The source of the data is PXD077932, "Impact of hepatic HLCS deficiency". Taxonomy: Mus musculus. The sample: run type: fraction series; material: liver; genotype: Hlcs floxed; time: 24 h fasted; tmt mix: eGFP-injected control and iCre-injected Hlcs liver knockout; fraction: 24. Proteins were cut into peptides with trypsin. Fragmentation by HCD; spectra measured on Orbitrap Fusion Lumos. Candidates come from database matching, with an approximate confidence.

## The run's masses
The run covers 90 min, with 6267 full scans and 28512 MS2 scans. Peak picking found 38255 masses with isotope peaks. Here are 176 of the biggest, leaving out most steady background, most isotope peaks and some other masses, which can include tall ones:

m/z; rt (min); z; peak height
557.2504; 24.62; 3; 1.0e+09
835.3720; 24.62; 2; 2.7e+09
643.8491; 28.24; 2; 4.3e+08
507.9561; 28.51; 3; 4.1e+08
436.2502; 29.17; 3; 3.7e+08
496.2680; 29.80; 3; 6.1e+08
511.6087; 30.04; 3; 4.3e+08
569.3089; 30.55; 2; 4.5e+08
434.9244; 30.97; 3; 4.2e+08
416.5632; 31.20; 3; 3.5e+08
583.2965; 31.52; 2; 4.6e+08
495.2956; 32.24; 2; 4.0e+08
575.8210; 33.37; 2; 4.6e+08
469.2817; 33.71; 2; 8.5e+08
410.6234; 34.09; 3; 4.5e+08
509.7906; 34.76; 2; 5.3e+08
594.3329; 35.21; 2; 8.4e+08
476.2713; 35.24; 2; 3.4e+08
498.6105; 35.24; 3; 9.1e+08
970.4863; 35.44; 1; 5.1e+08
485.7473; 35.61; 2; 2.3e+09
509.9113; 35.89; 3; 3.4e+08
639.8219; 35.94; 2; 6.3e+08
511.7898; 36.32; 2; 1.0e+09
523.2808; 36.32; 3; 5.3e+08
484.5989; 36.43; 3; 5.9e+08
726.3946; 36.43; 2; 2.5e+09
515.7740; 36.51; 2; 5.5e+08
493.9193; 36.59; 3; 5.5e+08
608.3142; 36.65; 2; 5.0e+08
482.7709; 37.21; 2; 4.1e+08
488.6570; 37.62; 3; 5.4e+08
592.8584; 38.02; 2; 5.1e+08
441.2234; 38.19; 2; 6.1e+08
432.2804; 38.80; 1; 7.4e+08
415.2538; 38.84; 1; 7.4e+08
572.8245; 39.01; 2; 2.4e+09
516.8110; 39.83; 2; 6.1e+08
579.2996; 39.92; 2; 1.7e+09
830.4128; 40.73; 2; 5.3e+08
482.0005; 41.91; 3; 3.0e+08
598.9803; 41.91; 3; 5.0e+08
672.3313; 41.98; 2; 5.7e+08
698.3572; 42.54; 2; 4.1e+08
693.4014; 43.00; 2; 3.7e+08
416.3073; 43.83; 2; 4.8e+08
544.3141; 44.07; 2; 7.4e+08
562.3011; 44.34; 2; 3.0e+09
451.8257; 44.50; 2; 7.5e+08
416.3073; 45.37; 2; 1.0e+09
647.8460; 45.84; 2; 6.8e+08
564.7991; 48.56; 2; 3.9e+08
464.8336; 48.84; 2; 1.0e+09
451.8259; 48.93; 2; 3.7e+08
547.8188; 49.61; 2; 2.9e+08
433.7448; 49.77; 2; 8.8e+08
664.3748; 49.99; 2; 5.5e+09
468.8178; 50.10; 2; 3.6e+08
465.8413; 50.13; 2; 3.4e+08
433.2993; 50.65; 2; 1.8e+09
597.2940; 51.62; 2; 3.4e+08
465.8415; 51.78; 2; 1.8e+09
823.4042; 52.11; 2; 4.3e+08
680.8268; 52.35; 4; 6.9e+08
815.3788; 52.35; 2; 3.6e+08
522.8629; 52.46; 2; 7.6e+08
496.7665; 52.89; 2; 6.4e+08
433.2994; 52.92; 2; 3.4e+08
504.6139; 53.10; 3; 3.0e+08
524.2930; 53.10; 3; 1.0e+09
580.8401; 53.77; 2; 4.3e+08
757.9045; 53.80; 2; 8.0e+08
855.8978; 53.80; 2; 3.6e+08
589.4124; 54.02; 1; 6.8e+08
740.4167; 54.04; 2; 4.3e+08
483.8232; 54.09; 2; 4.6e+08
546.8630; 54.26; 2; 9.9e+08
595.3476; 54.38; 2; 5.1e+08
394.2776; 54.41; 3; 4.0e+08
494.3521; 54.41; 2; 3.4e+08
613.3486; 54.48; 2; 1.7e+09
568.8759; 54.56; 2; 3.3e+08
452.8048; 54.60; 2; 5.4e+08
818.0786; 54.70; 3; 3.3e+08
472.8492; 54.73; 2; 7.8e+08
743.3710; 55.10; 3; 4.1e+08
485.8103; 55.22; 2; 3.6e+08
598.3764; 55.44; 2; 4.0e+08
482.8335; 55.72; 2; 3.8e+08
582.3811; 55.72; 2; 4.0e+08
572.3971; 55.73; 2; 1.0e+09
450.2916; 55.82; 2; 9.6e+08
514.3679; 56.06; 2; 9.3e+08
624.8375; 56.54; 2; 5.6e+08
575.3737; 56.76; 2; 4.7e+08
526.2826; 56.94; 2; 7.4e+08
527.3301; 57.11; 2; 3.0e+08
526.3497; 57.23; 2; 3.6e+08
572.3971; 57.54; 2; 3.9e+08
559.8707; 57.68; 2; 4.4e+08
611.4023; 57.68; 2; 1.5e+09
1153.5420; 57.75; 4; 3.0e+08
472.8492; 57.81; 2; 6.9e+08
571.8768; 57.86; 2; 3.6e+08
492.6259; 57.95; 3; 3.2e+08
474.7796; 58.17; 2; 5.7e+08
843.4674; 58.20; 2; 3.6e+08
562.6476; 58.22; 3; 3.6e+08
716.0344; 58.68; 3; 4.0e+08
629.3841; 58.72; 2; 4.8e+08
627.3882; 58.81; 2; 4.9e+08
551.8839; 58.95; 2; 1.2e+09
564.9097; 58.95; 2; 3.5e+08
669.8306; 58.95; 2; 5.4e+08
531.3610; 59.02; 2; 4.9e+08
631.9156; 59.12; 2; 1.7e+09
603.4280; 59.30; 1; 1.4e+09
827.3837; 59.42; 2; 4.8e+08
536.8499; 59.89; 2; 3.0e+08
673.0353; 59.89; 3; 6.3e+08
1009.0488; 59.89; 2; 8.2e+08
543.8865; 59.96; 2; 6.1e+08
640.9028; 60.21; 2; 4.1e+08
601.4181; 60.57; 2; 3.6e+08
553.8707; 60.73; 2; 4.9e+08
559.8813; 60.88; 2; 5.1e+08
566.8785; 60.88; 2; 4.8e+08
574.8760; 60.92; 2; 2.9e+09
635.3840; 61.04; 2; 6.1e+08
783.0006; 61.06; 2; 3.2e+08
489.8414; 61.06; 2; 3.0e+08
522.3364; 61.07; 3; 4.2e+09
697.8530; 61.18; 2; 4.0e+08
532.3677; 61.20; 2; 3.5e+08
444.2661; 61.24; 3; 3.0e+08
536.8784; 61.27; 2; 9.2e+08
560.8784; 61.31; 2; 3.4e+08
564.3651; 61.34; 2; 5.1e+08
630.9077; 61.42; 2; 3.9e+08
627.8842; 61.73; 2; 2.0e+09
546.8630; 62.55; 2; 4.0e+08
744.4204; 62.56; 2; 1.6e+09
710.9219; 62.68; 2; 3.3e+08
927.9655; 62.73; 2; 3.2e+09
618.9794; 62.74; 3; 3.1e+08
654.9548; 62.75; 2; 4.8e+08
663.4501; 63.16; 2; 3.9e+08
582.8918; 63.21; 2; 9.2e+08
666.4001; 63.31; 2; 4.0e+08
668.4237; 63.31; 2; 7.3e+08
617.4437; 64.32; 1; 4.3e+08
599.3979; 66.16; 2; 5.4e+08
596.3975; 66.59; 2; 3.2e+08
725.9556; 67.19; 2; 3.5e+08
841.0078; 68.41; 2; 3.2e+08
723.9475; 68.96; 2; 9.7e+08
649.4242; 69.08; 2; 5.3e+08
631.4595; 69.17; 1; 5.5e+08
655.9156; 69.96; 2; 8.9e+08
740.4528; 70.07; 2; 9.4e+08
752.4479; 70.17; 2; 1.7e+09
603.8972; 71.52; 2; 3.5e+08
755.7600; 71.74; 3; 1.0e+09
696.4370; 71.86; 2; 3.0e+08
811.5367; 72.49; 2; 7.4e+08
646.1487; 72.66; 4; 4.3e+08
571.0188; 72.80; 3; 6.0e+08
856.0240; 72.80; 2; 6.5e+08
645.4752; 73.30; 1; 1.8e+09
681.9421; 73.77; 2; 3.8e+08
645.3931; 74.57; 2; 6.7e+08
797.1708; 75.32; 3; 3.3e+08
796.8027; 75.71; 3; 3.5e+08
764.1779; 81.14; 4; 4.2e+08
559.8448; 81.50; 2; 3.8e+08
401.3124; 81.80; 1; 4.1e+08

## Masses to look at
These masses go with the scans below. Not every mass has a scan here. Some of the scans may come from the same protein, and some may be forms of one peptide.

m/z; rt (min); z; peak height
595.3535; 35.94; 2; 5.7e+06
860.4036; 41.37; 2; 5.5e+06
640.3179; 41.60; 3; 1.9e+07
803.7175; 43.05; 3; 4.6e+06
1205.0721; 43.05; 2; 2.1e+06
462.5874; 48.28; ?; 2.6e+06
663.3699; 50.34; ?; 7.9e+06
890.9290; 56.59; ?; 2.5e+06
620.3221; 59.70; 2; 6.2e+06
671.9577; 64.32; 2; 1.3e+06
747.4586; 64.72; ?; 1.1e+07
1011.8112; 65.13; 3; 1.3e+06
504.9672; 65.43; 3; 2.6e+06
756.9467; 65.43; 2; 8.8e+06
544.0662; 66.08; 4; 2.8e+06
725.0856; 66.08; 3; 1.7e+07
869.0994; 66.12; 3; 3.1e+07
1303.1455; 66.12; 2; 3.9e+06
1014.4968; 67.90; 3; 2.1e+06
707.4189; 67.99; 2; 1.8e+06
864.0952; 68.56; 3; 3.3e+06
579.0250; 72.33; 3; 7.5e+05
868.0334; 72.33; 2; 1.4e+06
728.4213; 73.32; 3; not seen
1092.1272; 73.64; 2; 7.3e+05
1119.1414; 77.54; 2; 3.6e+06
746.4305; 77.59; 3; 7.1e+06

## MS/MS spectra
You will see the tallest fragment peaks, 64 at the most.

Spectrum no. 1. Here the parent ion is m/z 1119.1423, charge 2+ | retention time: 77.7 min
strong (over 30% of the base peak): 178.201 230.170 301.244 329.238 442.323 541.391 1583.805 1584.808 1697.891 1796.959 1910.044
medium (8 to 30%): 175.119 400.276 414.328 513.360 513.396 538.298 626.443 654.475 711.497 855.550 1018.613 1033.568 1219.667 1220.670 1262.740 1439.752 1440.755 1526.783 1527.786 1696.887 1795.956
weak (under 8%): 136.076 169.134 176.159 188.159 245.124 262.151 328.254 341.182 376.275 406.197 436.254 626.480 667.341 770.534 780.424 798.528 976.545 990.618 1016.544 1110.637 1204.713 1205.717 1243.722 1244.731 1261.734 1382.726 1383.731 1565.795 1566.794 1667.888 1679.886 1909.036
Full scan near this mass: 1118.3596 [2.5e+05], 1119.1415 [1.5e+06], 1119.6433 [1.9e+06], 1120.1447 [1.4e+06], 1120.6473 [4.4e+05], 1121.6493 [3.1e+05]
Explained peaks:
* 175.119 = y1 +R
* 262.151 = y2 +S
* 538.298 = y4 +YL
* 667.341 = y5 +E
* 780.424 = y6 +L
* 976.545 = y8 +PV
* 1033.568 = y9 +G
* 1219.667 = y11 +VS
* 1382.726 = y12 +Y
* 1439.752 = y13 +G
* 1526.783 = y14 +S
* 1583.805 = y15 +G
* 1696.887 = y16 +L
* 1795.956 = y17 +V
* 1909.036 = y18 +L
* 329.238 = b1 +[+229.1629]-V
* 442.323 = b2 +L
* 541.391 = b3 +V
* 654.475 = b4 +L
* 711.497 = b5 +G
* 798.528 = b6 +S
* 855.550 = b7 +G
* 1018.613 = b8 +Y
* 1204.713 = b10 +VS
* 1261.734 = b11 +G
* 245.124 = y2-NH3
* 1016.544 = y9-NH3
* 1565.795 = y15-H2O
* 1243.722 = b11-H2O
* 301.244 = a1
* 414.328 = a2
* 513.396 = a3
* 626.480 = a4
* 770.534 = a6
* 990.618 = a8
* 1110.637 = parent-NH3++
* 341.182 = int(VSGP)
* 406.197 = int(LEY)
* 136.076 = Imm-Y
* 230.170 = tag ion
* 1205.717 = b10 iso1
* 1220.670 = y11 iso1
* 1244.731 = b11-H2O iso1
* 1262.740 = b11 iso1
* 1383.731 = y12 iso1
Proposed sequence: [+229.1629]-VLVLGSGYVSGPVLEYLSR
Confidence: confident

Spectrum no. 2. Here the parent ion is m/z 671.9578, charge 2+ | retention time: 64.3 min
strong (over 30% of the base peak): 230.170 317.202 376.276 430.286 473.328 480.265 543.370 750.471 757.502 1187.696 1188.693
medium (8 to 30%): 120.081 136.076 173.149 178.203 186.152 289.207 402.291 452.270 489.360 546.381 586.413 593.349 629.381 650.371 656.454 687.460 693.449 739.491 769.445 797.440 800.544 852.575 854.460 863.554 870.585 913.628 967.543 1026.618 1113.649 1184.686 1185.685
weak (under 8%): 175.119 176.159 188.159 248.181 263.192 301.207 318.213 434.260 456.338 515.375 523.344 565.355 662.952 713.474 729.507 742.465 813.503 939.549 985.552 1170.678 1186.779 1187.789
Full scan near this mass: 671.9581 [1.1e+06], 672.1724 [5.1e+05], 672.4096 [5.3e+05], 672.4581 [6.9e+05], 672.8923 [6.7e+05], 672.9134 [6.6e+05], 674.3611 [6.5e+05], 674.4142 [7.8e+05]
Explained peaks:
* 376.276 = y1 +K[+229.1629]
* 473.328 = y2 +P
* 586.413 = y3 +I
* 687.460 = y4 +T
* 800.544 = y5 +L
* 913.628 = y6 +I
* 317.202 = b1 +[+229.1629]-S
* 430.286 = b2 +I
* 543.370 = b3 +I
* 656.454 = b4 +L
* 757.502 = b5 +T
* 870.585 = b6 +I
* 739.491 = b5-H2O
* 852.575 = b6-H2O
* 289.207 = a1
* 402.291 = a2
* 515.375 = a3
* 729.507 = a5
* 662.952 = parent-H2O++
* 230.170 = tag ion
Proposed sequence: [+229.1629]-SIILTIPK[+229.1629]
Confidence: confident

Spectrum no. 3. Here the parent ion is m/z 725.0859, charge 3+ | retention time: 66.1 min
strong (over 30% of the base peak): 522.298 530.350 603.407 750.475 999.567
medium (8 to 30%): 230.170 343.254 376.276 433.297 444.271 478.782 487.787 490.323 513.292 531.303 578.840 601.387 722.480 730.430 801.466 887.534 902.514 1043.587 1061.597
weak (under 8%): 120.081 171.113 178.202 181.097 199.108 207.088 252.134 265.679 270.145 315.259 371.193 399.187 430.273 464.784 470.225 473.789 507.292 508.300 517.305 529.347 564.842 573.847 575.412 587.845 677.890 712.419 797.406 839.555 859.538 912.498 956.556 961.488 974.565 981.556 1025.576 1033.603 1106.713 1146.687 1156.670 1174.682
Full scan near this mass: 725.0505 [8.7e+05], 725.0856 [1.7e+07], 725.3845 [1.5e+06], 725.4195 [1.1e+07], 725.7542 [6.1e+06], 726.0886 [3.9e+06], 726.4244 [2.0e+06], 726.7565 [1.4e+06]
Explained peaks:
* 376.276 = y1 +K[+229.1629]
* 433.297 = y2 +G
* 530.350 = y3 +P
* 265.679 = y3++
* 601.387 = y4 +A
* 730.430 = y5 +E
* 801.466 = y6 +A
* 902.514 = y7 +T
* 999.567 = y8 +P
* 343.254 = b1 +[+229.1629]-L
* 490.323 = b2 +F
* 603.407 = b3 +I
* 750.475 = b4 +F
* 887.534 = b5 +H
* 444.271 = b5++
* 974.565 = b6 +S
* 487.787 = b6++
* 1061.597 = b7 +S
* 531.303 = b7++
* 1174.682 = b8 +L
* 587.845 = b8++
* 712.419 = y5-H2O
* 981.556 = y8-H2O
* 956.556 = b6-H2O
* 478.782 = b6-H2O++
* 1043.587 = b7-H2O
* 522.298 = b7-H2O++
* 1156.670 = b8-H2O
* 578.840 = b8-H2O++
* 677.890 = b10-H2O++
* 315.259 = a1
* 575.412 = a3
* 722.480 = a4
* 859.538 = a5
* 1033.603 = a7
* 1146.687 = a8
* 171.113 = int(PT-CO)
* 181.097 = int(PT-H2O)
* 199.108 = int(PT)
* 252.134 = int(PTA-H2O)
* 270.145 = int(PTA)
* 399.187 = int(PTAE)
* 470.225 = int(PTAEA)
* 120.081 = Imm-F
* 230.170 = tag ion
Proposed sequence: [+229.1629]-LFIFHSSLPTAEAPGK[+229.1629]
Confidence: confident

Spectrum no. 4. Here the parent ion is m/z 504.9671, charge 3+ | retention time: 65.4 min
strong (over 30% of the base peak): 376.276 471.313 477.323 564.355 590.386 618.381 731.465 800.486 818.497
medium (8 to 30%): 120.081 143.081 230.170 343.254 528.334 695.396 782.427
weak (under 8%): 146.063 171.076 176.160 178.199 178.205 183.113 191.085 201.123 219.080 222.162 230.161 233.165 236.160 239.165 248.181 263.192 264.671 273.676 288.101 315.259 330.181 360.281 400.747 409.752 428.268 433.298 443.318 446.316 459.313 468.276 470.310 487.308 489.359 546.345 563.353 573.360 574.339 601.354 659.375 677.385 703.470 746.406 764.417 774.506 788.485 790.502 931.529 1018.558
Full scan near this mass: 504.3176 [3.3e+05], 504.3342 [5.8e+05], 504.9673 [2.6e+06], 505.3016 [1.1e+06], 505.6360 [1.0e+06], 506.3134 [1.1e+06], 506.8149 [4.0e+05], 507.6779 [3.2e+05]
Explained peaks:
* 376.276 = y1 +K[+229.1629]
* 477.323 = y2 +T
* 239.165 = y2++
* 564.355 = y3 +S
* 695.396 = y4 +M
* 782.427 = y5 +S
* 343.254 = b1 +[+229.1629]-I
* 471.313 = b2 +Q
* 618.381 = b3 +F
* 731.465 = b4 +L
* 818.497 = b5 +S
* 459.313 = y2-H2O
* 230.161 = y2-H2O++
* 546.345 = y3-H2O
* 273.676 = y3-H2O++
* 677.385 = y4-H2O
* 764.417 = y5-H2O
* 601.354 = b3-NH3
* 800.486 = b5-H2O
* 931.529 = b6-H2O
* 1018.558 = b7-H2O
* 315.259 = a1
* 443.318 = a2
* 590.386 = a3
* 703.470 = a4
* 790.502 = a5
* 183.113 = int(LS-H2O)
* 191.085 = int(SM-CO)
* 201.123 = int(LS)
* 219.080 = int(SM)
* 120.081 = Imm-F
* 230.170 = tag ion
Proposed sequence: [+229.1629]-IQFLSMSTK[+229.1629]
Confidence: confident

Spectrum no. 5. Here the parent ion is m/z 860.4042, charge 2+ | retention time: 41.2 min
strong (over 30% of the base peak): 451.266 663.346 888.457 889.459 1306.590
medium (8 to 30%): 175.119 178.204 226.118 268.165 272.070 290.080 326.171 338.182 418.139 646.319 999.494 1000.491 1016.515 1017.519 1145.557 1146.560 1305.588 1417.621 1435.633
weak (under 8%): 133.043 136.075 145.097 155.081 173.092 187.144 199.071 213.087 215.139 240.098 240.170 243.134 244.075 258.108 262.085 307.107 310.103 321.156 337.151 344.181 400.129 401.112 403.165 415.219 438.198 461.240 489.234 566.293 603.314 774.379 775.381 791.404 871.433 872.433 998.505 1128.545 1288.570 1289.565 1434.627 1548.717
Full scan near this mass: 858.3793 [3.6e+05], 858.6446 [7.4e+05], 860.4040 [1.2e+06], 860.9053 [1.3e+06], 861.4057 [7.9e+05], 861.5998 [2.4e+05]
Explained peaks:
* 175.119 = y1 +R
* 338.182 = y2 +Y
* 451.266 = y3 +L
* 566.293 = y4 +D
* 663.346 = y5 +P
* 791.404 = y6 +Q
* 888.457 = y7 +P
* 1016.515 = y8 +Q
* 1145.557 = y9 +E
* 1305.588 = y10 +C[+57.0215]
* 1434.627 = y11 +E
* 173.092 = b2 +AT
* 415.219 = b4 +IE
* 321.156 = y2-NH3
* 646.319 = y5-NH3
* 774.379 = y6-NH3
* 871.433 = y7-NH3
* 998.505 = y8-H2O
* 999.494 = y8-NH3
* 1288.570 = y10-NH3
* 155.081 = b2-H2O
* 268.165 = b3-H2O
* 145.097 = a2
* 187.144 = int(TI-CO)
* 213.087 = int(PD)
* 215.139 = int(TI)
* 226.118 = int(QP)
* 240.098 = int(EQ-H2O)
* 243.134 = int(IE)
* 258.108 = int(EQ)
* 262.085 = int(EC[+57.0215]-CO)
* 272.070 = int(EC[+57.0215]-H2O)
* 290.080 = int(EC[+57.0215])
* 326.171 = int(PDL)
* 344.181 = int(TIE)
* 400.129 = int(C[+57.0215]EQ-H2O)
* 403.165 = int(IEC[+57.0215])
* 418.139 = int(C[+57.0215]EQ)
* 438.198 = int(PQPD)
* 489.234 = int(PDLY)
* 133.043 = Imm-C(cam)
* 136.075 = Imm-Y
* 889.459 = y7 iso1
* 1000.491 = y8-NH3 iso1
Proposed sequence: ATIEC[+57.0215]EQPQPDLYR
Confidence: confident

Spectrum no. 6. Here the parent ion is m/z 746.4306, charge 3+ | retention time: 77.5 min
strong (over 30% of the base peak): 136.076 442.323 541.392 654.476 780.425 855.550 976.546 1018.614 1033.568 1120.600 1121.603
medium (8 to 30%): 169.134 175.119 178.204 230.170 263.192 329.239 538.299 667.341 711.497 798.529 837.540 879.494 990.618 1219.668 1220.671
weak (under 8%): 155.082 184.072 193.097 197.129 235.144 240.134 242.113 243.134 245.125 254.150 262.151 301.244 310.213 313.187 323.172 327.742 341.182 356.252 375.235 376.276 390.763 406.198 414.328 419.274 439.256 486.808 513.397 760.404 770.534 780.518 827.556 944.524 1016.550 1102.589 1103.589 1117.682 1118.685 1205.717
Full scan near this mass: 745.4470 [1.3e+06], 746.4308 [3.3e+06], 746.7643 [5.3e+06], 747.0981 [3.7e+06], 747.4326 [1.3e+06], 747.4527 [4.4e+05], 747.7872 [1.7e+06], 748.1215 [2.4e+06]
Same neutral mass as scan 1, in a different charge state and at about the same time. Recurring here: that scan's y1, y2, y4, y5, y6, y8, y9 and y11.
Explained peaks:
* 175.119 = y1 +R
* 262.151 = y2 +S
* 375.235 = y3 +L
* 538.299 = y4 +Y
* 667.341 = y5 +E
* 780.425 = y6 +L
* 879.494 = y7 +V
* 976.546 = y8 +P
* 1033.568 = y9 +G
* 1120.600 = y10 +S
* 1219.668 = y11 +V
* 329.239 = b1 +[+229.1629]-V
* 442.323 = b2 +L
* 541.392 = b3 +V
* 654.476 = b4 +L
* 711.497 = b5 +G
* 798.529 = b6 +S
* 855.550 = b7 +G
* 1018.614 = b8 +Y
* 1117.682 = b9 +V
* 245.125 = y2-NH3
* 1016.550 = y9-NH3
* 1102.589 = y10-H2O
* 780.518 = b6-H2O
* 837.540 = b7-H2O
* 301.244 = a1
* 414.328 = a2
* 513.397 = a3
* 770.534 = a6
* 827.556 = a7
* 990.618 = a8
* 155.082 = int(GP)
* 169.134 = int(PV-CO)
* 197.129 = int(PV)
* 242.113 = int(SGP)
* 243.134 = int(LE)
* 254.150 = int(GPV)
* 310.213 = int(PVL)
* 341.182 = int(VSGP)
* 406.198 = int(LEY)
* 439.256 = int(PVLE)
* 136.076 = Imm-Y
* 230.170 = tag ion
* 1118.685 = b9 iso1
* 1121.603 = y10 iso1
* 1220.671 = y11 iso1
Proposed sequence: [+229.1629]-VLVLGSGYVSGPVLEYLSR
Confidence: confident

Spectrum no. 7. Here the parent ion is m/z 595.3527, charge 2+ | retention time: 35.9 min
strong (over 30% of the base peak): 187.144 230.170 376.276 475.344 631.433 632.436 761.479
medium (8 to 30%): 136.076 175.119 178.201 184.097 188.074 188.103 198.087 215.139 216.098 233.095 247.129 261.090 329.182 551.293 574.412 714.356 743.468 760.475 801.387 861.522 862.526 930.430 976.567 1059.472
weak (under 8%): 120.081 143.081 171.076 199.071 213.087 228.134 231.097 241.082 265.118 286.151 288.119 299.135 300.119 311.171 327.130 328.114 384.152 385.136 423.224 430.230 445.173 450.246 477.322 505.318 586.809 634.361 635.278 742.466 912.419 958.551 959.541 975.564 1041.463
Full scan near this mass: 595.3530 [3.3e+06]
Explained peaks:
* 376.276 = y1 +K[+229.1629]
* 475.344 = y2 +V
* 574.412 = y3 +V
* 631.433 = y4 +G
* 760.475 = y5 +E
* 861.522 = y6 +T
* 975.564 = y7 +N
* 215.139 = b2 +TL
* 329.182 = b3 +N
* 430.230 = b4 +T
* 742.466 = y5-H2O
* 311.171 = b3-H2O
* 187.144 = a2
* 188.103 = int(NT-CO)
* 198.087 = int(NT-H2O)
* 213.087 = int(TE-H2O)
* 216.098 = int(NT)
* 228.134 = int(LN)
* 231.097 = int(TE)
* 288.119 = int(TEG)
* 230.170 = tag ion
Proposed sequence: TLNTEGVVK[+229.1629]
Confidence: confident

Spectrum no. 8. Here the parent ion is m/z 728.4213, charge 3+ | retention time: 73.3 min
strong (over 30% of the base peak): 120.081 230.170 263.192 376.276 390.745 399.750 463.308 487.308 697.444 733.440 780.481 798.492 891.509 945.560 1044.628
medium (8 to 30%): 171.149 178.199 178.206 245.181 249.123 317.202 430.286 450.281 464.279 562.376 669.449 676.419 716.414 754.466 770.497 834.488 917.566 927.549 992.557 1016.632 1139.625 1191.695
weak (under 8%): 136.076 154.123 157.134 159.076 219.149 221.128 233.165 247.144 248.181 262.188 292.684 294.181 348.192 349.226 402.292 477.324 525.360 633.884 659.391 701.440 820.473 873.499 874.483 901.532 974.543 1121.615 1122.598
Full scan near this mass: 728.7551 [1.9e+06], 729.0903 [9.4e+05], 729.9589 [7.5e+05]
Explained peaks:
* 376.276 = y1 +K[+229.1629]
* 463.308 = y2 +S
* 562.376 = y3 +V
* 676.419 = y4 +N
* 733.440 = y5 +G
* 834.488 = y6 +T
* 891.509 = y7 +G
* 992.557 = y8 +T
* 1139.625 = y9 +F
* 317.202 = b1 +[+229.1629]-S
* 430.286 = b2 +I
* 487.308 = b3 +G
* 697.444 = b5 +PL
* 798.492 = b6 +T
* 945.560 = b7 +F
* 1044.628 = b8 +V
* 1191.695 = b9 +F
* 659.391 = y4-NH3
* 716.414 = y5-NH3
* 873.499 = y7-H2O
* 874.483 = y7-NH3
* 974.543 = y8-H2O
* 1121.615 = y9-H2O
* 1122.598 = y9-NH3
* 780.481 = b6-H2O
* 927.549 = b7-H2O
* 402.292 = a2
* 669.449 = a5
* 770.497 = a6
* 917.566 = a7
* 1016.632 = a8
* 159.076 = int(TG)
* 219.149 = int(FV-CO)
* 221.128 = int(TF-CO)
* 247.144 = int(FV)
* 249.123 = int(TF)
* 348.192 = int(TFV)
* 120.081 = Imm-F
* 230.170 = tag ion
Proposed sequence: [+229.1629]-SIGPLTFVFTGTGNVSK[+229.1629]
Confidence: confident

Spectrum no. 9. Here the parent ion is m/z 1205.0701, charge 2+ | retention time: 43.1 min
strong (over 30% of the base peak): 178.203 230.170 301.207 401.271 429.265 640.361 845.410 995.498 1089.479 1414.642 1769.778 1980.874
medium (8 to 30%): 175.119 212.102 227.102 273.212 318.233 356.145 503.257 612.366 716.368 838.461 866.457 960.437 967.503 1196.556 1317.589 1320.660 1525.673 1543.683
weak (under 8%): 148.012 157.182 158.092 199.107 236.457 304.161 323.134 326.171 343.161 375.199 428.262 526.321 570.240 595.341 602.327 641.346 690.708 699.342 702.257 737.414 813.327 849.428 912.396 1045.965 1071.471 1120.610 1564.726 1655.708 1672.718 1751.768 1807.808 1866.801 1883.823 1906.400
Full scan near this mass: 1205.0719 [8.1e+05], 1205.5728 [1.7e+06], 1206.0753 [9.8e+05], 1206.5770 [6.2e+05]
Explained peaks:
* 175.119 = y1 +R
* 304.161 = y2 +E
* 375.199 = y3 +A
* 503.257 = y4 +Q
* 602.327 = y5 +V
* 716.368 = y6 +N
* 845.410 = y7 +E
* 960.437 = y8 +D
* 1089.479 = y9 +E
* 1317.589 = y11 +ID
* 1414.642 = y12 +P
* 1543.683 = y13 +E
* 1672.718 = y14 +E
* 1769.778 = y15 +P
* 1883.823 = y16 +N
* 1980.874 = y17 +P
* 301.207 = b1 +[+229.1629]-A
* 429.265 = b2 +Q
* 526.321 = b3 +P
* 640.361 = b4 +N
* 737.414 = b5 +P
* 866.457 = b6 +E
* 995.498 = b7 +E
* 1320.660 = b10 +PID
* 1564.726 = b12 +ED
* 1807.808 = b14 +EN
* 158.092 = y1-NH3
* 699.342 = y6-NH3
* 1071.471 = y9-H2O
* 1525.673 = y13-H2O
* 1655.708 = y14-NH3
* 1751.768 = y15-H2O
* 1866.801 = y16-NH3
* 1045.965 = y18-H2O++
* 849.428 = b6-NH3
* 273.212 = a1
* 401.271 = a2
* 612.366 = a4
* 838.461 = a6
* 967.503 = a7
* 1196.556 = parent-NH3++
* 199.107 = int(PE-CO)
* 212.102 = int(PN)
* 227.102 = int(PE)
* 326.171 = int(PID)
* 343.161 = int(ENV)
* 356.145 = int(PEE)
* 570.240 = int(PIDED)
* 230.170 = tag ion
Proposed sequence: [+229.1629]-AQPNPEEPIDEDENVQAER
Confidence: confident

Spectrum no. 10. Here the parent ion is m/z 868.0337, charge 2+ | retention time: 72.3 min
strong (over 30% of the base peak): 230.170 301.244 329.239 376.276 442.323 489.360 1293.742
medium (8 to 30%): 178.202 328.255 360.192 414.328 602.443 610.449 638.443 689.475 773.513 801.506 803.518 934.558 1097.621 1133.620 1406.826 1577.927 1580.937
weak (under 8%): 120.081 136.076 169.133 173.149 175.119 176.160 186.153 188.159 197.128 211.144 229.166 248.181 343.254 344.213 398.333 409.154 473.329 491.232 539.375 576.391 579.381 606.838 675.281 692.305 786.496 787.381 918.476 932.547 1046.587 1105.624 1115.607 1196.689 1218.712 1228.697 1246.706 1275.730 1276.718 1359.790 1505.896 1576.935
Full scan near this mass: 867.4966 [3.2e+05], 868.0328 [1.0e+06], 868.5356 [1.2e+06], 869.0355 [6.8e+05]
Explained peaks:
* 376.276 = y1 +K[+229.1629]
* 489.360 = y2 +L
* 602.443 = y3 +L
* 689.475 = y4 +S
* 803.518 = y5 +N
* 934.558 = y6 +M
* 1097.621 = y7 +Y
* 1196.689 = y8 +V
* 1293.742 = y9 +P
* 1406.826 = y10 +L
* 329.239 = b1 +[+229.1629]-V
* 442.323 = b2 +L
* 539.375 = b3 +P
* 638.443 = b4 +V
* 801.506 = b5 +Y
* 932.547 = b6 +M
* 1046.587 = b7 +N
* 1133.620 = b8 +S
* 1246.706 = b9 +L
* 1359.790 = b10 +L
* 786.496 = y5-NH3
* 1275.730 = y9-H2O
* 1276.718 = y9-NH3
* 1115.607 = b8-H2O
* 1228.697 = b9-H2O
* 301.244 = a1
* 414.328 = a2
* 610.449 = a4
* 773.513 = a5
* 1105.624 = a8
* 1218.712 = a9
* 169.133 = int(PV-CO)
* 197.128 = int(PV)
* 211.144 = int(LP)
* 360.192 = int(PVY)
* 409.154 = int(YMN)
* 491.232 = int(PVYM)
* 692.305 = int(PVYMNS)
* 136.076 = Imm-Y
* 230.170 = tag ion
Proposed sequence: [+229.1629]-VLPVYMNSLLK[+229.1629]
Confidence: confident

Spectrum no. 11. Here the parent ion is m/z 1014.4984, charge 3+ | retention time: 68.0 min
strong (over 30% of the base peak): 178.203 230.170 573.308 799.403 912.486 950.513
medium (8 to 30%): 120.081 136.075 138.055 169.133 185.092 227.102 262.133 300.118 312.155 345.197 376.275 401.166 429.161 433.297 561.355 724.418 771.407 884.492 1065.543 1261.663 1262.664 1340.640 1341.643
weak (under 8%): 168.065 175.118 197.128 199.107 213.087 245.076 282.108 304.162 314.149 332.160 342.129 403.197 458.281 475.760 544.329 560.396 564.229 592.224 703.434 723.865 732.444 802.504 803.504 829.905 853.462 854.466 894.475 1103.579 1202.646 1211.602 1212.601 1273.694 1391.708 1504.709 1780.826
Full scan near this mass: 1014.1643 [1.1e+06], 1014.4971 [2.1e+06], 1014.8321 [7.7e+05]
Explained peaks:
* 376.275 = y1 +K[+229.1629]
* 433.297 = y2 +G
* 561.355 = y3 +Q
* 724.418 = y4 +Y
* 853.462 = y5 +E
* 950.513 = y6 +P
* 475.760 = y6++
* 1065.543 = y7 +D
* 1261.663 = y9 +PV
* 345.197 = b1 +[+229.1629]-D
* 458.281 = b2 +L
* 573.308 = b3 +D
* 799.403 = b5 +PE
* 912.486 = b6 +L
* 1211.602 = b9 +PSD
* 1340.640 = b10 +E
* 544.329 = y3-NH3
* 894.475 = b6-H2O
* 771.407 = a5
* 884.492 = a6
* 169.133 = int(PV-CO)
* 185.092 = int(PS)
* 197.128 = int(PV)
* 199.107 = int(PE-CO)
* 213.087 = int(DP)
* 227.102 = int(PE)
* 245.076 = int(DE)
* 282.108 = int(PSD-H2O)
* 300.118 = int(PSD)
* 312.155 = int(PVD)
* 342.129 = int(DPE)
* 429.161 = int(PSDE)
* 592.224 = int(PSDEY)
* 120.081 = Imm-F
* 136.075 = Imm-Y
* 230.170 = tag ion
* 854.466 = y5 iso1
* 1212.601 = b9 iso1
* 1262.664 = y9 iso1
* 1341.643 = b10 iso1
Proposed sequence: [+229.1629]-DLDPELPSDEYFEPVDPEYQGK[+229.1629] isolated at M+1
Confidence: confident

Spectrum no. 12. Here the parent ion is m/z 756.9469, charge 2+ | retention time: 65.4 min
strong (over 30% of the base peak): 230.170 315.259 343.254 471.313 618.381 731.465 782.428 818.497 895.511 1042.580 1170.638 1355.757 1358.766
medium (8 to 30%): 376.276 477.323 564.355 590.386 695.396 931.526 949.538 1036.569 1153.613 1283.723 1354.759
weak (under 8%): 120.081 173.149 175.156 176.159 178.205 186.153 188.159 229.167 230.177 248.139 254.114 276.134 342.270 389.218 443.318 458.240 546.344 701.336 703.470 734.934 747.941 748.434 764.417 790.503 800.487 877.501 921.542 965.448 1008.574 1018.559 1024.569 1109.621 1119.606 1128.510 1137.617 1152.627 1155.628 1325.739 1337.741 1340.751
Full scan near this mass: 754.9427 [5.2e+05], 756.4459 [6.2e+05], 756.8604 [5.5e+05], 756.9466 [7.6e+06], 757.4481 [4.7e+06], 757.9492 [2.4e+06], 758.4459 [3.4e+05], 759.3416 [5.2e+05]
The same neutral mass as scan 4, in a different charge state and at about the same time. Recurring here: that scan's b3, b4, b5, y1, y2, y3, y4 and y5.
Explained peaks:
* 376.276 = y1 +K[+229.1629]
* 477.323 = y2 +T
* 564.355 = y3 +S
* 695.396 = y4 +M
* 782.428 = y5 +S
* 895.511 = y6 +L
* 1042.580 = y7 +F
* 1170.638 = y8 +Q
* 343.254 = b1 +[+229.1629]-I
* 471.313 = b2 +Q
* 618.381 = b3 +F
* 731.465 = b4 +L
* 818.497 = b5 +S
* 949.538 = b6 +M
* 1036.569 = b7 +S
* 1137.617 = b8 +T
* 546.344 = y3-H2O
* 764.417 = y5-H2O
* 877.501 = y6-H2O
* 1024.569 = y7-H2O
* 1152.627 = y8-H2O
* 1153.613 = y8-NH3
* 800.487 = b5-H2O
* 931.526 = b6-H2O
* 1018.559 = b7-H2O
* 1119.606 = b8-H2O
* 315.259 = a1
* 443.318 = a2
* 590.386 = a3
* 703.470 = a4
* 790.503 = a5
* 921.542 = a6
* 1008.574 = a7
* 1109.621 = a8
* 747.941 = parent-H2O++
* 748.434 = parent-NH3++
* 248.139 = int(QF-CO)
* 276.134 = int(QF)
* 389.218 = int(QFL)
* 120.081 = Imm-F
* 230.170 = tag ion
Proposed sequence: [+229.1629]-IQFLSMSTK[+229.1629]
Confidence: confident

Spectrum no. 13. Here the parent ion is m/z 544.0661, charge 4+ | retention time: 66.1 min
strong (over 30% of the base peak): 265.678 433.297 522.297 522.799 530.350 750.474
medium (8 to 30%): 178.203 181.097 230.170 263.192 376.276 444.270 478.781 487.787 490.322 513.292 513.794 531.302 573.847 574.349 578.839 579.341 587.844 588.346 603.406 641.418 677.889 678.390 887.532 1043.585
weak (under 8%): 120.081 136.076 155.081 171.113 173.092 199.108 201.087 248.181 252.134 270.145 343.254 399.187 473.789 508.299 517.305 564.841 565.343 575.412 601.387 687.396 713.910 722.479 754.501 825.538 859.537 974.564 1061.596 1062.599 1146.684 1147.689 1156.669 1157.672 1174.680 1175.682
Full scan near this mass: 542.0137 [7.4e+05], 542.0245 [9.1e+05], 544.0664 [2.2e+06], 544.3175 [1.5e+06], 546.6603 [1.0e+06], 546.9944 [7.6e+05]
Same neutral mass as scan 3, at another charge and at about the same time. Shared peaks include that scan's b7++, b8, b8++, y1, y2, y3, y3++ and y4.
Explained peaks:
* 376.276 = y1 +K[+229.1629]
* 433.297 = y2 +G
* 530.350 = y3 +P
* 265.678 = y3++
* 601.387 = y4 +A
* 343.254 = b1 +[+229.1629]-L
* 490.322 = b2 +F
* 603.406 = b3 +I
* 750.474 = b4 +F
* 887.532 = b5 +H
* 444.270 = b5++
* 974.564 = b6 +S
* 487.787 = b6++
* 1061.596 = b7 +S
* 531.302 = b7++
* 1174.680 = b8 +L
* 587.844 = b8++
* 478.781 = b6-H2O++
* 1043.585 = b7-H2O
* 522.297 = b7-H2O++
* 1156.669 = b8-H2O
* 578.839 = b8-H2O++
* 677.889 = b10-H2O++
* 575.412 = a3
* 722.479 = a4
* 859.537 = a5
* 1146.684 = a8
* 155.081 = int(PG)
* 171.113 = int(PT-CO)
* 173.092 = int(TA)
* 181.097 = int(PT-H2O)
* 199.108 = int(PT)
* 201.087 = int(AE)
* 252.134 = int(PTA-H2O)
* 270.145 = int(PTA)
* 399.187 = int(PTAE)
* 120.081 = Imm-F
* 230.170 = tag ion
* 522.799 = b7-H2O++ iso1
* 579.341 = b8-H2O++ iso1
* 588.346 = b8++ iso1
* 678.390 = b10-H2O++ iso1
* 1062.599 = b7 iso1
* 1147.689 = a8 iso1
* 1157.672 = b8-H2O iso1
* 1175.682 = b8 iso1
Proposed sequence: [+229.1629]-LFIFHSSLPTAEAPGK[+229.1629]
Confidence: confident

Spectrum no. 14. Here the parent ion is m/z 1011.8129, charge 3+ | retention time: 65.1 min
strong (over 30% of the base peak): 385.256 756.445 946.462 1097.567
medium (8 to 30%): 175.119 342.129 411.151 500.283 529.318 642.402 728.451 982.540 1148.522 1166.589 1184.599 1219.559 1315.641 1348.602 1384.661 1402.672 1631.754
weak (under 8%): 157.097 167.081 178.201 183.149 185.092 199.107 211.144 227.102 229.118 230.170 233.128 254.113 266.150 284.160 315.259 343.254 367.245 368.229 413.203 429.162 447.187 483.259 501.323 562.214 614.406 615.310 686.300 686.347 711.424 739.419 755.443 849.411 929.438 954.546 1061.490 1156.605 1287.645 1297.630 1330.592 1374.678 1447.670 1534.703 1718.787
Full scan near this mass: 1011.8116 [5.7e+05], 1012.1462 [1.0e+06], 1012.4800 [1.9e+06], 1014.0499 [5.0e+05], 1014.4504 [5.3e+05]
Explained peaks:
* 175.119 = y1 +R
* 385.256 = y3 +PI
* 500.283 = y4 +D
* 615.310 = y5 +D
* 686.347 = y6 +A
* 849.411 = y7 +Y
* 946.462 = y8 +P
* 1061.490 = y9 +D
* 1148.522 = y10 +S
* 1219.559 = y11 +A
* 1348.602 = y12 +E
* 1447.670 = y13 +V
* 1534.703 = y14 +S
* 1631.754 = y15 +P
* 1718.787 = y16 +S
* 343.254 = b1 +[+229.1629]-I
* 529.318 = b3 +GE
* 642.402 = b4 +L
* 756.445 = b5 +N
* 982.540 = b7 +PE
* 1097.567 = b8 +D
* 1184.599 = b9 +S
* 1315.641 = b10 +M
* 1402.672 = b11 +S
* 367.245 = y3-H2O
* 368.229 = y3-NH3
* 483.259 = y4-NH3
* 929.438 = y8-NH3
* 1330.592 = y12-H2O
* 739.419 = b5-NH3
* 1166.589 = b9-H2O
* 1297.630 = b10-H2O
* 1384.661 = b11-H2O
* 315.259 = a1
* 501.323 = a3
* 614.406 = a4
* 728.451 = a5
* 954.546 = a7
* 1156.605 = a9
* 1287.645 = a10
* 1374.678 = a11
* 157.097 = int(SP-CO)
* 167.081 = int(SP-H2O)
* 183.149 = int(PI-CO)
* 185.092 = int(SP)
* 199.107 = int(PE-CO)
* 211.144 = int(PI)
* 227.102 = int(PE)
* 229.118 = int(VE)
* 266.150 = int(PSV-H2O)
* 284.160 = int(PSV)
* 342.129 = int(PED)
* 413.203 = int(PSVE)
* 429.162 = int(PEDS)
* 447.187 = int(DPYA)
* 562.214 = int(PYADD)
* 230.170 = tag ion
Proposed sequence: [+229.1629]-IGELNPEDSMSPSVEASDPYADDPIR
Confidence: confident

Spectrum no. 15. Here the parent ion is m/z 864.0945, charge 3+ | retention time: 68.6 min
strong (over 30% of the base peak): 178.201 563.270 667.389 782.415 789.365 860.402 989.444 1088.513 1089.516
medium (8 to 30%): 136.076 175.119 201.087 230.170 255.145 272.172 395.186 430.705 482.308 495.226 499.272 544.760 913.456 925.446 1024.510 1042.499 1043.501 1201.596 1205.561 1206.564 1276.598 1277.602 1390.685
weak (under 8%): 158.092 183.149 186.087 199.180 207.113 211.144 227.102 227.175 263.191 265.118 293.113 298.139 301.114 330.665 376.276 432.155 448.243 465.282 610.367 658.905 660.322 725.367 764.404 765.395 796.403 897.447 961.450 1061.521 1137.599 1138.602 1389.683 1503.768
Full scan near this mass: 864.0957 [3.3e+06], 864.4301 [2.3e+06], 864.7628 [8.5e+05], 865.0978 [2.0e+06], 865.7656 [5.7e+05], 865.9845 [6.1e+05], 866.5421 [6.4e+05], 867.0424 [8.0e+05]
Explained peaks:
* 175.119 = y1 +R
* 272.172 = y2 +P
* 482.308 = y4 +PL
* 610.367 = y5 +Q
* 667.389 = y6 +G
* 782.415 = y7 +N[+0.9840]
* 913.456 = y8 +M
* 1042.499 = y9 +E
* 1205.561 = y10 +Y
* 1276.598 = y11 +A
* 1389.683 = y12 +L
* 448.243 = b2 +[+229.1629]-AM[+15.9949]
* 563.270 = b3 +D
* 660.322 = b4 +P
* 789.365 = b5 +E
* 860.402 = b6 +A
* 989.444 = b7 +E
* 1088.513 = b8 +V
* 1201.596 = b9 +L
* 158.092 = y1-NH3
* 255.145 = y2-NH3
* 465.282 = y4-NH3
* 765.395 = y7-NH3
* 499.272 = b3-CH4SO
* 725.367 = b5-CH4SO
* 796.403 = b6-CH4SO
* 925.446 = b7-CH4SO
* 1024.510 = b8-CH4SO
* 1137.599 = b9-CH4SO
* 961.450 = a7
* 183.149 = int(PL-CO)
* 186.087 = int(GQ)
* 199.180 = int(LL-CO)
* 201.087 = int(EA)
* 211.144 = int(PL)
* 227.102 = int(PE)
* 227.175 = int(LL)
* 265.118 = int(YE-CO)
* 293.113 = int(YE)
* 298.139 = int(PEA)
* 301.114 = int(N[+0.9840]GQ)
* 432.155 = int(MN[+0.9840]GQ)
* 136.076 = Imm-Y
* 230.170 = tag ion
* 1043.501 = y9 iso1
* 1089.516 = b8 iso1
* 1206.564 = y10 iso1
* 1390.685 = y12 iso1
Proposed sequence: [+229.1629]-AM[+15.9949]DPEAEVLLAYEMN[+0.9840]GQPLPR
Confidence: confident

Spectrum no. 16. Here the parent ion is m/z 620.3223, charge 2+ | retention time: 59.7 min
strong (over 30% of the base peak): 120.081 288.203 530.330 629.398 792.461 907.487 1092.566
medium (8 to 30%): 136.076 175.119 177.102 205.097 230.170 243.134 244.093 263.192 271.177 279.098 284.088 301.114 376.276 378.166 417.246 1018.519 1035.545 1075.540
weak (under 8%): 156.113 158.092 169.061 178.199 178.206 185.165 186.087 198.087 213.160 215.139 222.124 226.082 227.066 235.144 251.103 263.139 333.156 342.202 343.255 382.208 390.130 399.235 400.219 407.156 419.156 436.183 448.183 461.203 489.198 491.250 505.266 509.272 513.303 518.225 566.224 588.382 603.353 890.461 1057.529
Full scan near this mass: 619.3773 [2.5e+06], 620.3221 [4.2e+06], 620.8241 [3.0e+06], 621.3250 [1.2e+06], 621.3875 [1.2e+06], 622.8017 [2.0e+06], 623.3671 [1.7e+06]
Explained peaks:
* 175.119 = y1 +R
* 288.203 = y2 +L
* 417.246 = y3 +E
* 530.330 = y4 +L
* 629.398 = y5 +V
* 792.461 = y6 +Y
* 907.487 = y7 +D
* 1035.545 = y8 +Q
* 1092.566 = y9 +G
* 205.097 = b2 +FG
* 333.156 = b3 +Q
* 448.183 = b4 +D
* 158.092 = y1-NH3
* 271.177 = y2-NH3
* 399.235 = y3-H2O
* 400.219 = y3-NH3
* 513.303 = y4-NH3
* 890.461 = y7-NH3
* 1018.519 = y8-NH3
* 509.272 = y8-H2O++
* 1075.540 = y9-NH3
* 177.102 = a2
* 185.165 = int(VL-CO)
* 186.087 = int(GQ)
* 213.160 = int(VL)
* 215.139 = int(LE-CO)
* 235.144 = int(YV-CO)
* 243.134 = int(LE)
* 244.093 = int(QD)
* 251.103 = int(DY-CO)
* 263.139 = int(YV)
* 279.098 = int(DY)
* 301.114 = int(GQD)
* 342.202 = int(VLE)
* 378.166 = int(DYV)
* 407.156 = int(QDY)
* 491.250 = int(DYVL)
* 505.266 = int(YVLE)
* 120.081 = Imm-F
* 136.076 = Imm-Y
Proposed sequence: FGQDYVLELR
Confidence: confident

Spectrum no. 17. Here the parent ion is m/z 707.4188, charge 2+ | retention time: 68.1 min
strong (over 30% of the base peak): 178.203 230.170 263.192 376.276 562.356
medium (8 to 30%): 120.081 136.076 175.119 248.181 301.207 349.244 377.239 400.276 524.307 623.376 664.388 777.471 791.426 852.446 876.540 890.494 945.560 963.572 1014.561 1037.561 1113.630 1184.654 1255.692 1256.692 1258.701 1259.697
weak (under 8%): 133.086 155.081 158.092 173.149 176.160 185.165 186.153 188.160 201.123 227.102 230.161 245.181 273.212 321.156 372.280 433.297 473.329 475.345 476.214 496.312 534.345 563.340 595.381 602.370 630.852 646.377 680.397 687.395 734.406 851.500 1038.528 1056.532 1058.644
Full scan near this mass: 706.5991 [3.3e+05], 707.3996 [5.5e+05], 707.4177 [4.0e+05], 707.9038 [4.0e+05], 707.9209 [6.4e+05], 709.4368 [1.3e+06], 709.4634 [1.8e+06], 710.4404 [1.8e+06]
Explained peaks:
* 175.119 = y1 +R
* 851.500 = y7
* 1014.561 = y8 +Y
* 1113.630 = y9 +V
* 301.207 = b1 +[+229.1629]-A
* 400.276 = b2 +V
* 563.340 = b3 +Y
* 664.388 = b4 +T
* 777.471 = b5 +L
* 876.540 = b6 +V
* 963.572 = b7 +S
* 158.092 = y1-NH3
* 321.156 = y2-NH3
* 646.377 = b4-H2O
* 945.560 = b7-H2O
* 1058.644 = b8-H2O
* 273.212 = a1
* 372.280 = a2
* 136.076 = Imm-Y
* 230.170 = tag ion
Proposed sequence: [+229.1629]-AVYTLVSLYR
Confidence: confident

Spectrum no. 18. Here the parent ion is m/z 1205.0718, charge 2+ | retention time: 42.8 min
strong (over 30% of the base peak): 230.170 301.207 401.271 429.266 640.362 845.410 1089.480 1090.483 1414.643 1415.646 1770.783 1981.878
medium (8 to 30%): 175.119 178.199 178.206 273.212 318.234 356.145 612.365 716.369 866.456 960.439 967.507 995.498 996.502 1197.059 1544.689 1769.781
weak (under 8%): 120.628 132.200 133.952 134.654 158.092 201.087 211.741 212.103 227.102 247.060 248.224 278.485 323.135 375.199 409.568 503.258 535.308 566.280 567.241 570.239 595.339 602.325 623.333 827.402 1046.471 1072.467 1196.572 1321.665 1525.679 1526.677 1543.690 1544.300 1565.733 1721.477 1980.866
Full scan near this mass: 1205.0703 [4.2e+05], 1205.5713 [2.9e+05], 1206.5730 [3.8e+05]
Same precursor as scan 9 and at about the same time. Shared peaks include scan 9's y6, y7, y8, y9, y12, y13, y15 and y17.
Explained peaks:
* 175.119 = y1 +R
* 375.199 = y3 +AE
* 503.258 = y4 +Q
* 602.325 = y5 +V
* 716.369 = y6 +N
* 845.410 = y7 +E
* 960.439 = y8 +D
* 1089.480 = y9 +E
* 1414.643 = y12 +PID
* 1543.690 = y13 +E
* 1769.781 = y15 +PE
* 1980.866 = y17 +PN
* 301.207 = b1 +[+229.1629]-A
* 429.266 = b2 +Q
* 640.362 = b4 +PN
* 866.456 = b6 +PE
* 995.498 = b7 +E
* 158.092 = y1-NH3
* 827.402 = y7-H2O
* 1525.679 = y13-H2O
* 623.333 = b4-NH3
* 273.212 = a1
* 401.271 = a2
* 612.365 = a4
* 967.507 = a7
* 201.087 = int(AE)
* 212.103 = int(PN)
* 227.102 = int(PE)
* 356.145 = int(PEE)
* 566.280 = int(PEEPI)
* 567.241 = int(PNPEE)
* 570.239 = int(PIDED)
* 230.170 = tag ion
* 996.502 = b7 iso1
* 1090.483 = y9 iso1
* 1415.646 = y12 iso1
* 1526.677 = y13-H2O iso1
Proposed sequence: [+229.1629]-AQPNPEEPIDEDENVQAER
Confidence: confident

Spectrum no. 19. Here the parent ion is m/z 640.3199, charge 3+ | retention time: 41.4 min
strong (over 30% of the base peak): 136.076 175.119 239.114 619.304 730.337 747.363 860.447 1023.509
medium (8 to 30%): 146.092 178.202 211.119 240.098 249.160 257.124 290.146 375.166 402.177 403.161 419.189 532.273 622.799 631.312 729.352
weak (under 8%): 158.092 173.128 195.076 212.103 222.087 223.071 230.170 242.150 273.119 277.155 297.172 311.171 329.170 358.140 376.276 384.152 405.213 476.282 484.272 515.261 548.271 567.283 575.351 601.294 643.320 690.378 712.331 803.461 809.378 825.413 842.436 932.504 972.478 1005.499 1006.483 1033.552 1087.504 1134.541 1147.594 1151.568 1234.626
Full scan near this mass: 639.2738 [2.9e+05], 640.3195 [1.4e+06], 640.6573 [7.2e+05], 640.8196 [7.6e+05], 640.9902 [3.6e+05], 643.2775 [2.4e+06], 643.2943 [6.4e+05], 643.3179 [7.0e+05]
Explained peaks:
* 175.119 = y1 +R
* 476.282 = y4 +TSL
* 575.351 = y5 +V
* 690.378 = y6 +D
* 803.461 = y7 +I
* 932.504 = y8 +E
* 1033.552 = y9 +T
* 1147.594 = y10 +N
* 1234.626 = y11 +S
* 548.271 = b3 +[+229.1629]-NM[+15.9949]G
* 158.092 = y1-NH3
* 484.272 = b3-CH4SO
* 230.170 = tag ion
Proposed sequence: [+229.1629]-NM[+15.9949]GHSNTEIDVTSLR
Confidence: probable

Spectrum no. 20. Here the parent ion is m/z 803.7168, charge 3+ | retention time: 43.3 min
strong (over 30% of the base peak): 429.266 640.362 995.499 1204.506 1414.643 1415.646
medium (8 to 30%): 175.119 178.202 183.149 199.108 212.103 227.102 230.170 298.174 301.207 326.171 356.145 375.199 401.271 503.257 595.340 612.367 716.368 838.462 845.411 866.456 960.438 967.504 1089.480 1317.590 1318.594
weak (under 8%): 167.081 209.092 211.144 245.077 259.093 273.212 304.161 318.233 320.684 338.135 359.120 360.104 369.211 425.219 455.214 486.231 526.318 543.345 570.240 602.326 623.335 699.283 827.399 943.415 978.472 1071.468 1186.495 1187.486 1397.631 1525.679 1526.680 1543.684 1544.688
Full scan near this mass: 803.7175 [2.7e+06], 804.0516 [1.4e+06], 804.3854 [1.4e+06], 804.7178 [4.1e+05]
Same neutral mass as scan 18, in a different charge state. Shared peaks include scan 18's y4, y5, y6, y7, y8, y9, y12 and y13.
Explained peaks:
* 175.119 = y1 +R
* 304.161 = y2 +E
* 375.199 = y3 +A
* 503.257 = y4 +Q
* 602.326 = y5 +V
* 716.368 = y6 +N
* 845.411 = y7 +E
* 960.438 = y8 +D
* 1089.480 = y9 +E
* 1204.506 = y10 +D
* 1317.590 = y11 +I
* 1414.643 = y12 +P
* 1543.684 = y13 +E
* 301.207 = b1 +[+229.1629]-A
* 429.266 = b2 +Q
* 526.318 = b3 +P
* 640.362 = b4 +N
* 866.456 = b6 +PE
* 995.499 = b7 +E
* 486.231 = y4-NH3
* 827.399 = y7-H2O
* 943.415 = y8-NH3
* 1071.468 = y9-H2O
* 1186.495 = y10-H2O
* 1187.486 = y10-NH3
* 1525.679 = y13-H2O
* 623.335 = b4-NH3
* 978.472 = b7-NH3
* 273.212 = a1
* 401.271 = a2
* 612.367 = a4
* 838.462 = a6
* 967.504 = a7
* 183.149 = int(PI-CO)
* 199.108 = int(PE-CO)
* 209.092 = int(PE-H2O)
* 211.144 = int(PI)
* 212.103 = int(PN)
* 227.102 = int(PE)
* 245.077 = int(DE)
* 259.093 = int(EE)
* 326.171 = int(PID)
* 338.135 = int(PEE-H2O)
* 356.145 = int(PEE)
* 359.120 = int(DEN)
* 360.104 = int(DED)
* 455.214 = int(EPID)
* 570.240 = int(PIDED)
* 699.283 = int(PIDEDE)
* 230.170 = tag ion
* 1318.594 = y11 iso1
* 1415.646 = y12 iso1
* 1526.680 = y13-H2O iso1
Proposed sequence: [+229.1629]-AQPNPEEPIDEDENVQAER
Confidence: confident

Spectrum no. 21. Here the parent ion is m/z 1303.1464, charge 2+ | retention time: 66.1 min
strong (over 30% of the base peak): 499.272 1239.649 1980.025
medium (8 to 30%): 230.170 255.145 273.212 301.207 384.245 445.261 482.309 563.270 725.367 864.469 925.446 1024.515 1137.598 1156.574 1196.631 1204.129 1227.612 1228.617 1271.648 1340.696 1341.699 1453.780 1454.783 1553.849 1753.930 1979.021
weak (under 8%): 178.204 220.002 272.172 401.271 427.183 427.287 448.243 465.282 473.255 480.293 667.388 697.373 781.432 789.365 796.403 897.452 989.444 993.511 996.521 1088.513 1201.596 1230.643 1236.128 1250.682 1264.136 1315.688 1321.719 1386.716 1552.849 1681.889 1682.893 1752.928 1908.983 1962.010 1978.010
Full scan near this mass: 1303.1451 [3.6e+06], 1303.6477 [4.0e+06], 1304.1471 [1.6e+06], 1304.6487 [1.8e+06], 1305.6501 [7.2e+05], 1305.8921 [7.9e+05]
Compared with scan 15, the neutral mass is about 15.02 Da heavier. Shared peaks include scan 15's b3, b5, b7, b8, b9, y2, y4 and y6.
Explained peaks:
* 272.172 = y2 +PR
* 482.309 = y4 +PL
* 667.388 = y6 +GQ
* 781.432 = y7 +N
* 301.207 = b1 +[+229.1629]-A
* 448.243 = b2 +M[+15.9949]
* 563.270 = b3 +D
* 789.365 = b5 +PE
* 989.444 = b7 +AE
* 1088.513 = b8 +V
* 1201.596 = b9 +L
* 255.145 = y2-NH3
* 465.282 = y4-NH3
* 864.469 = y8-CH4SO
* 993.511 = y9-CH4SO
* 1156.574 = y10-CH4SO
* 1227.612 = y11-CH4SO
* 1340.696 = y12-CH4SO
* 1453.780 = y13-CH4SO
* 1552.849 = y14-CH4SO
* 1681.889 = y15-CH4SO
* 1752.928 = y16-CH4SO
* 1979.021 = y18-CH4SO
* 384.245 = b2-CH4SO
* 499.272 = b3-CH4SO
* 725.367 = b5-CH4SO
* 796.403 = b6-CH4SO
* 925.446 = b7-CH4SO
* 1024.515 = b8-CH4SO
* 1137.598 = b9-CH4SO
* 1250.682 = b10-CH4SO
* 1321.719 = b11-CH4SO
* 273.212 = a1
* 230.170 = tag ion
* 1228.617 = y11-CH4SO iso1
* 1341.699 = y12-CH4SO iso1
* 1454.783 = y13-CH4SO iso1
* 1682.893 = y15-CH4SO iso1
* 1753.930 = y16-CH4SO iso1
Proposed sequence: [+229.1629]-AM[+15.9949]DPEAEVLLAYEM[+15.9949]NGQPLPR
Confidence: confident

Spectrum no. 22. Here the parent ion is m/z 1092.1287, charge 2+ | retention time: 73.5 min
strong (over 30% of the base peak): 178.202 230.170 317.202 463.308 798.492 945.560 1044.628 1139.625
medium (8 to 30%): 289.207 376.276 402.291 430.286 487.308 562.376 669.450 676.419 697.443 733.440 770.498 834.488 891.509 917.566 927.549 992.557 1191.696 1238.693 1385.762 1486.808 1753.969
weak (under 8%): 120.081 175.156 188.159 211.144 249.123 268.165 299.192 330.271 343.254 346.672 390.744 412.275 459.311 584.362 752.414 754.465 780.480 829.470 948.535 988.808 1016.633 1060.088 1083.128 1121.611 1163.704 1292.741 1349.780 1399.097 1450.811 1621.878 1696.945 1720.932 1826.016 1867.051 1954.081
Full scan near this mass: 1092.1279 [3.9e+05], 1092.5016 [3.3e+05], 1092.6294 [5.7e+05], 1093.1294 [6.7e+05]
Same neutral mass as scan 8, at another charge and at about the same time. Recurring here: scan 8's y2, y3, y4, y5, y6, y7, y8 and y9.
Explained peaks:
* 376.276 = y1 +K[+229.1629]
* 463.308 = y2 +S
* 562.376 = y3 +V
* 676.419 = y4 +N
* 733.440 = y5 +G
* 834.488 = y6 +T
* 891.509 = y7 +G
* 992.557 = y8 +T
* 1139.625 = y9 +F
* 1238.693 = y10 +V
* 1385.762 = y11 +F
* 1486.808 = y12 +T
* 1696.945 = y14 +PL
* 1753.969 = y15 +G
* 1867.051 = y16 +I
* 317.202 = b1 +[+229.1629]-S
* 430.286 = b2 +I
* 487.308 = b3 +G
* 584.362 = b4 +P
* 697.443 = b5 +L
* 798.492 = b6 +T
* 945.560 = b7 +F
* 1044.628 = b8 +V
* 1191.696 = b9 +F
* 1292.741 = b10 +T
* 1450.811 = b12 +GT
* 1621.878 = b14 +GN
* 1720.932 = b15 +V
* 1121.611 = y9-H2O
* 412.275 = b2-H2O
* 780.480 = b6-H2O
* 927.549 = b7-H2O
* 289.207 = a1
* 402.291 = a2
* 459.311 = a3
* 669.450 = a5
* 770.498 = a6
* 917.566 = a7
* 1016.633 = a8
* 1163.704 = a9
* 1083.128 = parent-H2O++
* 211.144 = int(PL)
* 249.123 = int(TF)
* 268.165 = int(IGP)
* 120.081 = Imm-F
* 230.170 = tag ion
Proposed sequence: [+229.1629]-SIGPLTFVFTGTGNVSK[+229.1629]
Confidence: confident

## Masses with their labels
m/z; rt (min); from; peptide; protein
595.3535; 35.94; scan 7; TLNTEGVVK[+229.1629]; F13a1
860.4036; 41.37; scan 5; ATIEC[+57.0215]EQPQPDLYR; Atp11c
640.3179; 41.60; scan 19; [+229.1629]-NM[+15.9949]GHSNTEIDVTSLR; Ahcyl1
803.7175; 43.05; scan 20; [+229.1629]-AQPNPEEPIDEDENVQAER; Abca6
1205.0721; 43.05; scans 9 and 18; [+229.1629]-AQPNPEEPIDEDENVQAER; Abca6
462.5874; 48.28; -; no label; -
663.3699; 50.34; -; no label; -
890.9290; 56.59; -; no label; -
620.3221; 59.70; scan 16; FGQDYVLELR; Abca6
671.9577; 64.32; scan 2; [+229.1629]-SIILTIPK[+229.1629]; F13a1
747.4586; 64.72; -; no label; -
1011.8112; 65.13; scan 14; [+229.1629]-IGELNPEDSMSPSVEASDPYADDPIR; Suox
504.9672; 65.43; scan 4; [+229.1629]-IQFLSMSTK[+229.1629]; Aass
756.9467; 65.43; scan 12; [+229.1629]-IQFLSMSTK[+229.1629]; Aass
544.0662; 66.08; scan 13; [+229.1629]-LFIFHSSLPTAEAPGK[+229.1629]; Sec24d
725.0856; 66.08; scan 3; [+229.1629]-LFIFHSSLPTAEAPGK[+229.1629]; Sec24d
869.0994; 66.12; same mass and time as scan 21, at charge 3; [+229.1629]-AM[+15.9949]DPEAEVLLAYEM[+15.9949]NGQPLPR; Suox
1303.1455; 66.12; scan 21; [+229.1629]-AM[+15.9949]DPEAEVLLAYEM[+15.9949]NGQPLPR; Suox
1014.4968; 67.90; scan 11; [+229.1629]-DLDPELPSDEYFEPVDPEYQGK[+229.1629] isolated at M+1; Abca6
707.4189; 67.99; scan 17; [+229.1629]-AVYTLVSLYR; Diablo
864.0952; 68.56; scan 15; [+229.1629]-AM[+15.9949]DPEAEVLLAYEMN[+0.9840]GQPLPR; Suox
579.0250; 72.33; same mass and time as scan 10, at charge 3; [+229.1629]-VLPVYMNSLLK[+229.1629]; Sec24d
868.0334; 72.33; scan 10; [+229.1629]-VLPVYMNSLLK[+229.1629]; Sec24d
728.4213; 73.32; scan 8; [+229.1629]-SIGPLTFVFTGTGNVSK[+229.1629]; Aass
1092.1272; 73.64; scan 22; [+229.1629]-SIGPLTFVFTGTGNVSK[+229.1629]; Aass
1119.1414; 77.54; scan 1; [+229.1629]-VLVLGSGYVSGPVLEYLSR; Aass
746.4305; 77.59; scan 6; [+229.1629]-VLVLGSGYVSGPVLEYLSR; Aass

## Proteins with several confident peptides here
- Scans 1, 4, 6, 8, 12 and 22: 3 peptides of Alpha-aminoadipic semialdehyde synthase, mitochondrial (Aass, Q99K67). These scans cover residues 213-229, 472-480 and 483-501 of its 926 residues.
- Scans 2 and 7: 2 peptides of Coagulation factor XIII A chain (F13a1, Q8BH61). These scans cover residues 506-514 and 625-632 of its 732 residues.
- Scans 3, 10 and 13: 2 peptides of SEC24 homolog D, COPII coat complex component (Sec24d, Q6NXL1). These scans cover residues 577-592 and 841-851 of its 1032 residues.
- Scans 9, 11, 16, 18 and 20: 3 peptides of ATP-binding cassette sub-family A member 6 (Abca6, Q8K441). These scans cover residues 454-475, 1241-1259 and 1511-1520 of its 1624 residues.
- Scans 14, 15 and 21: 2 peptides of Sulfite oxidase, mitochondrial (Suox, Q8R086). These scans cover residues 158-183 and 340-360 of its 546 residues.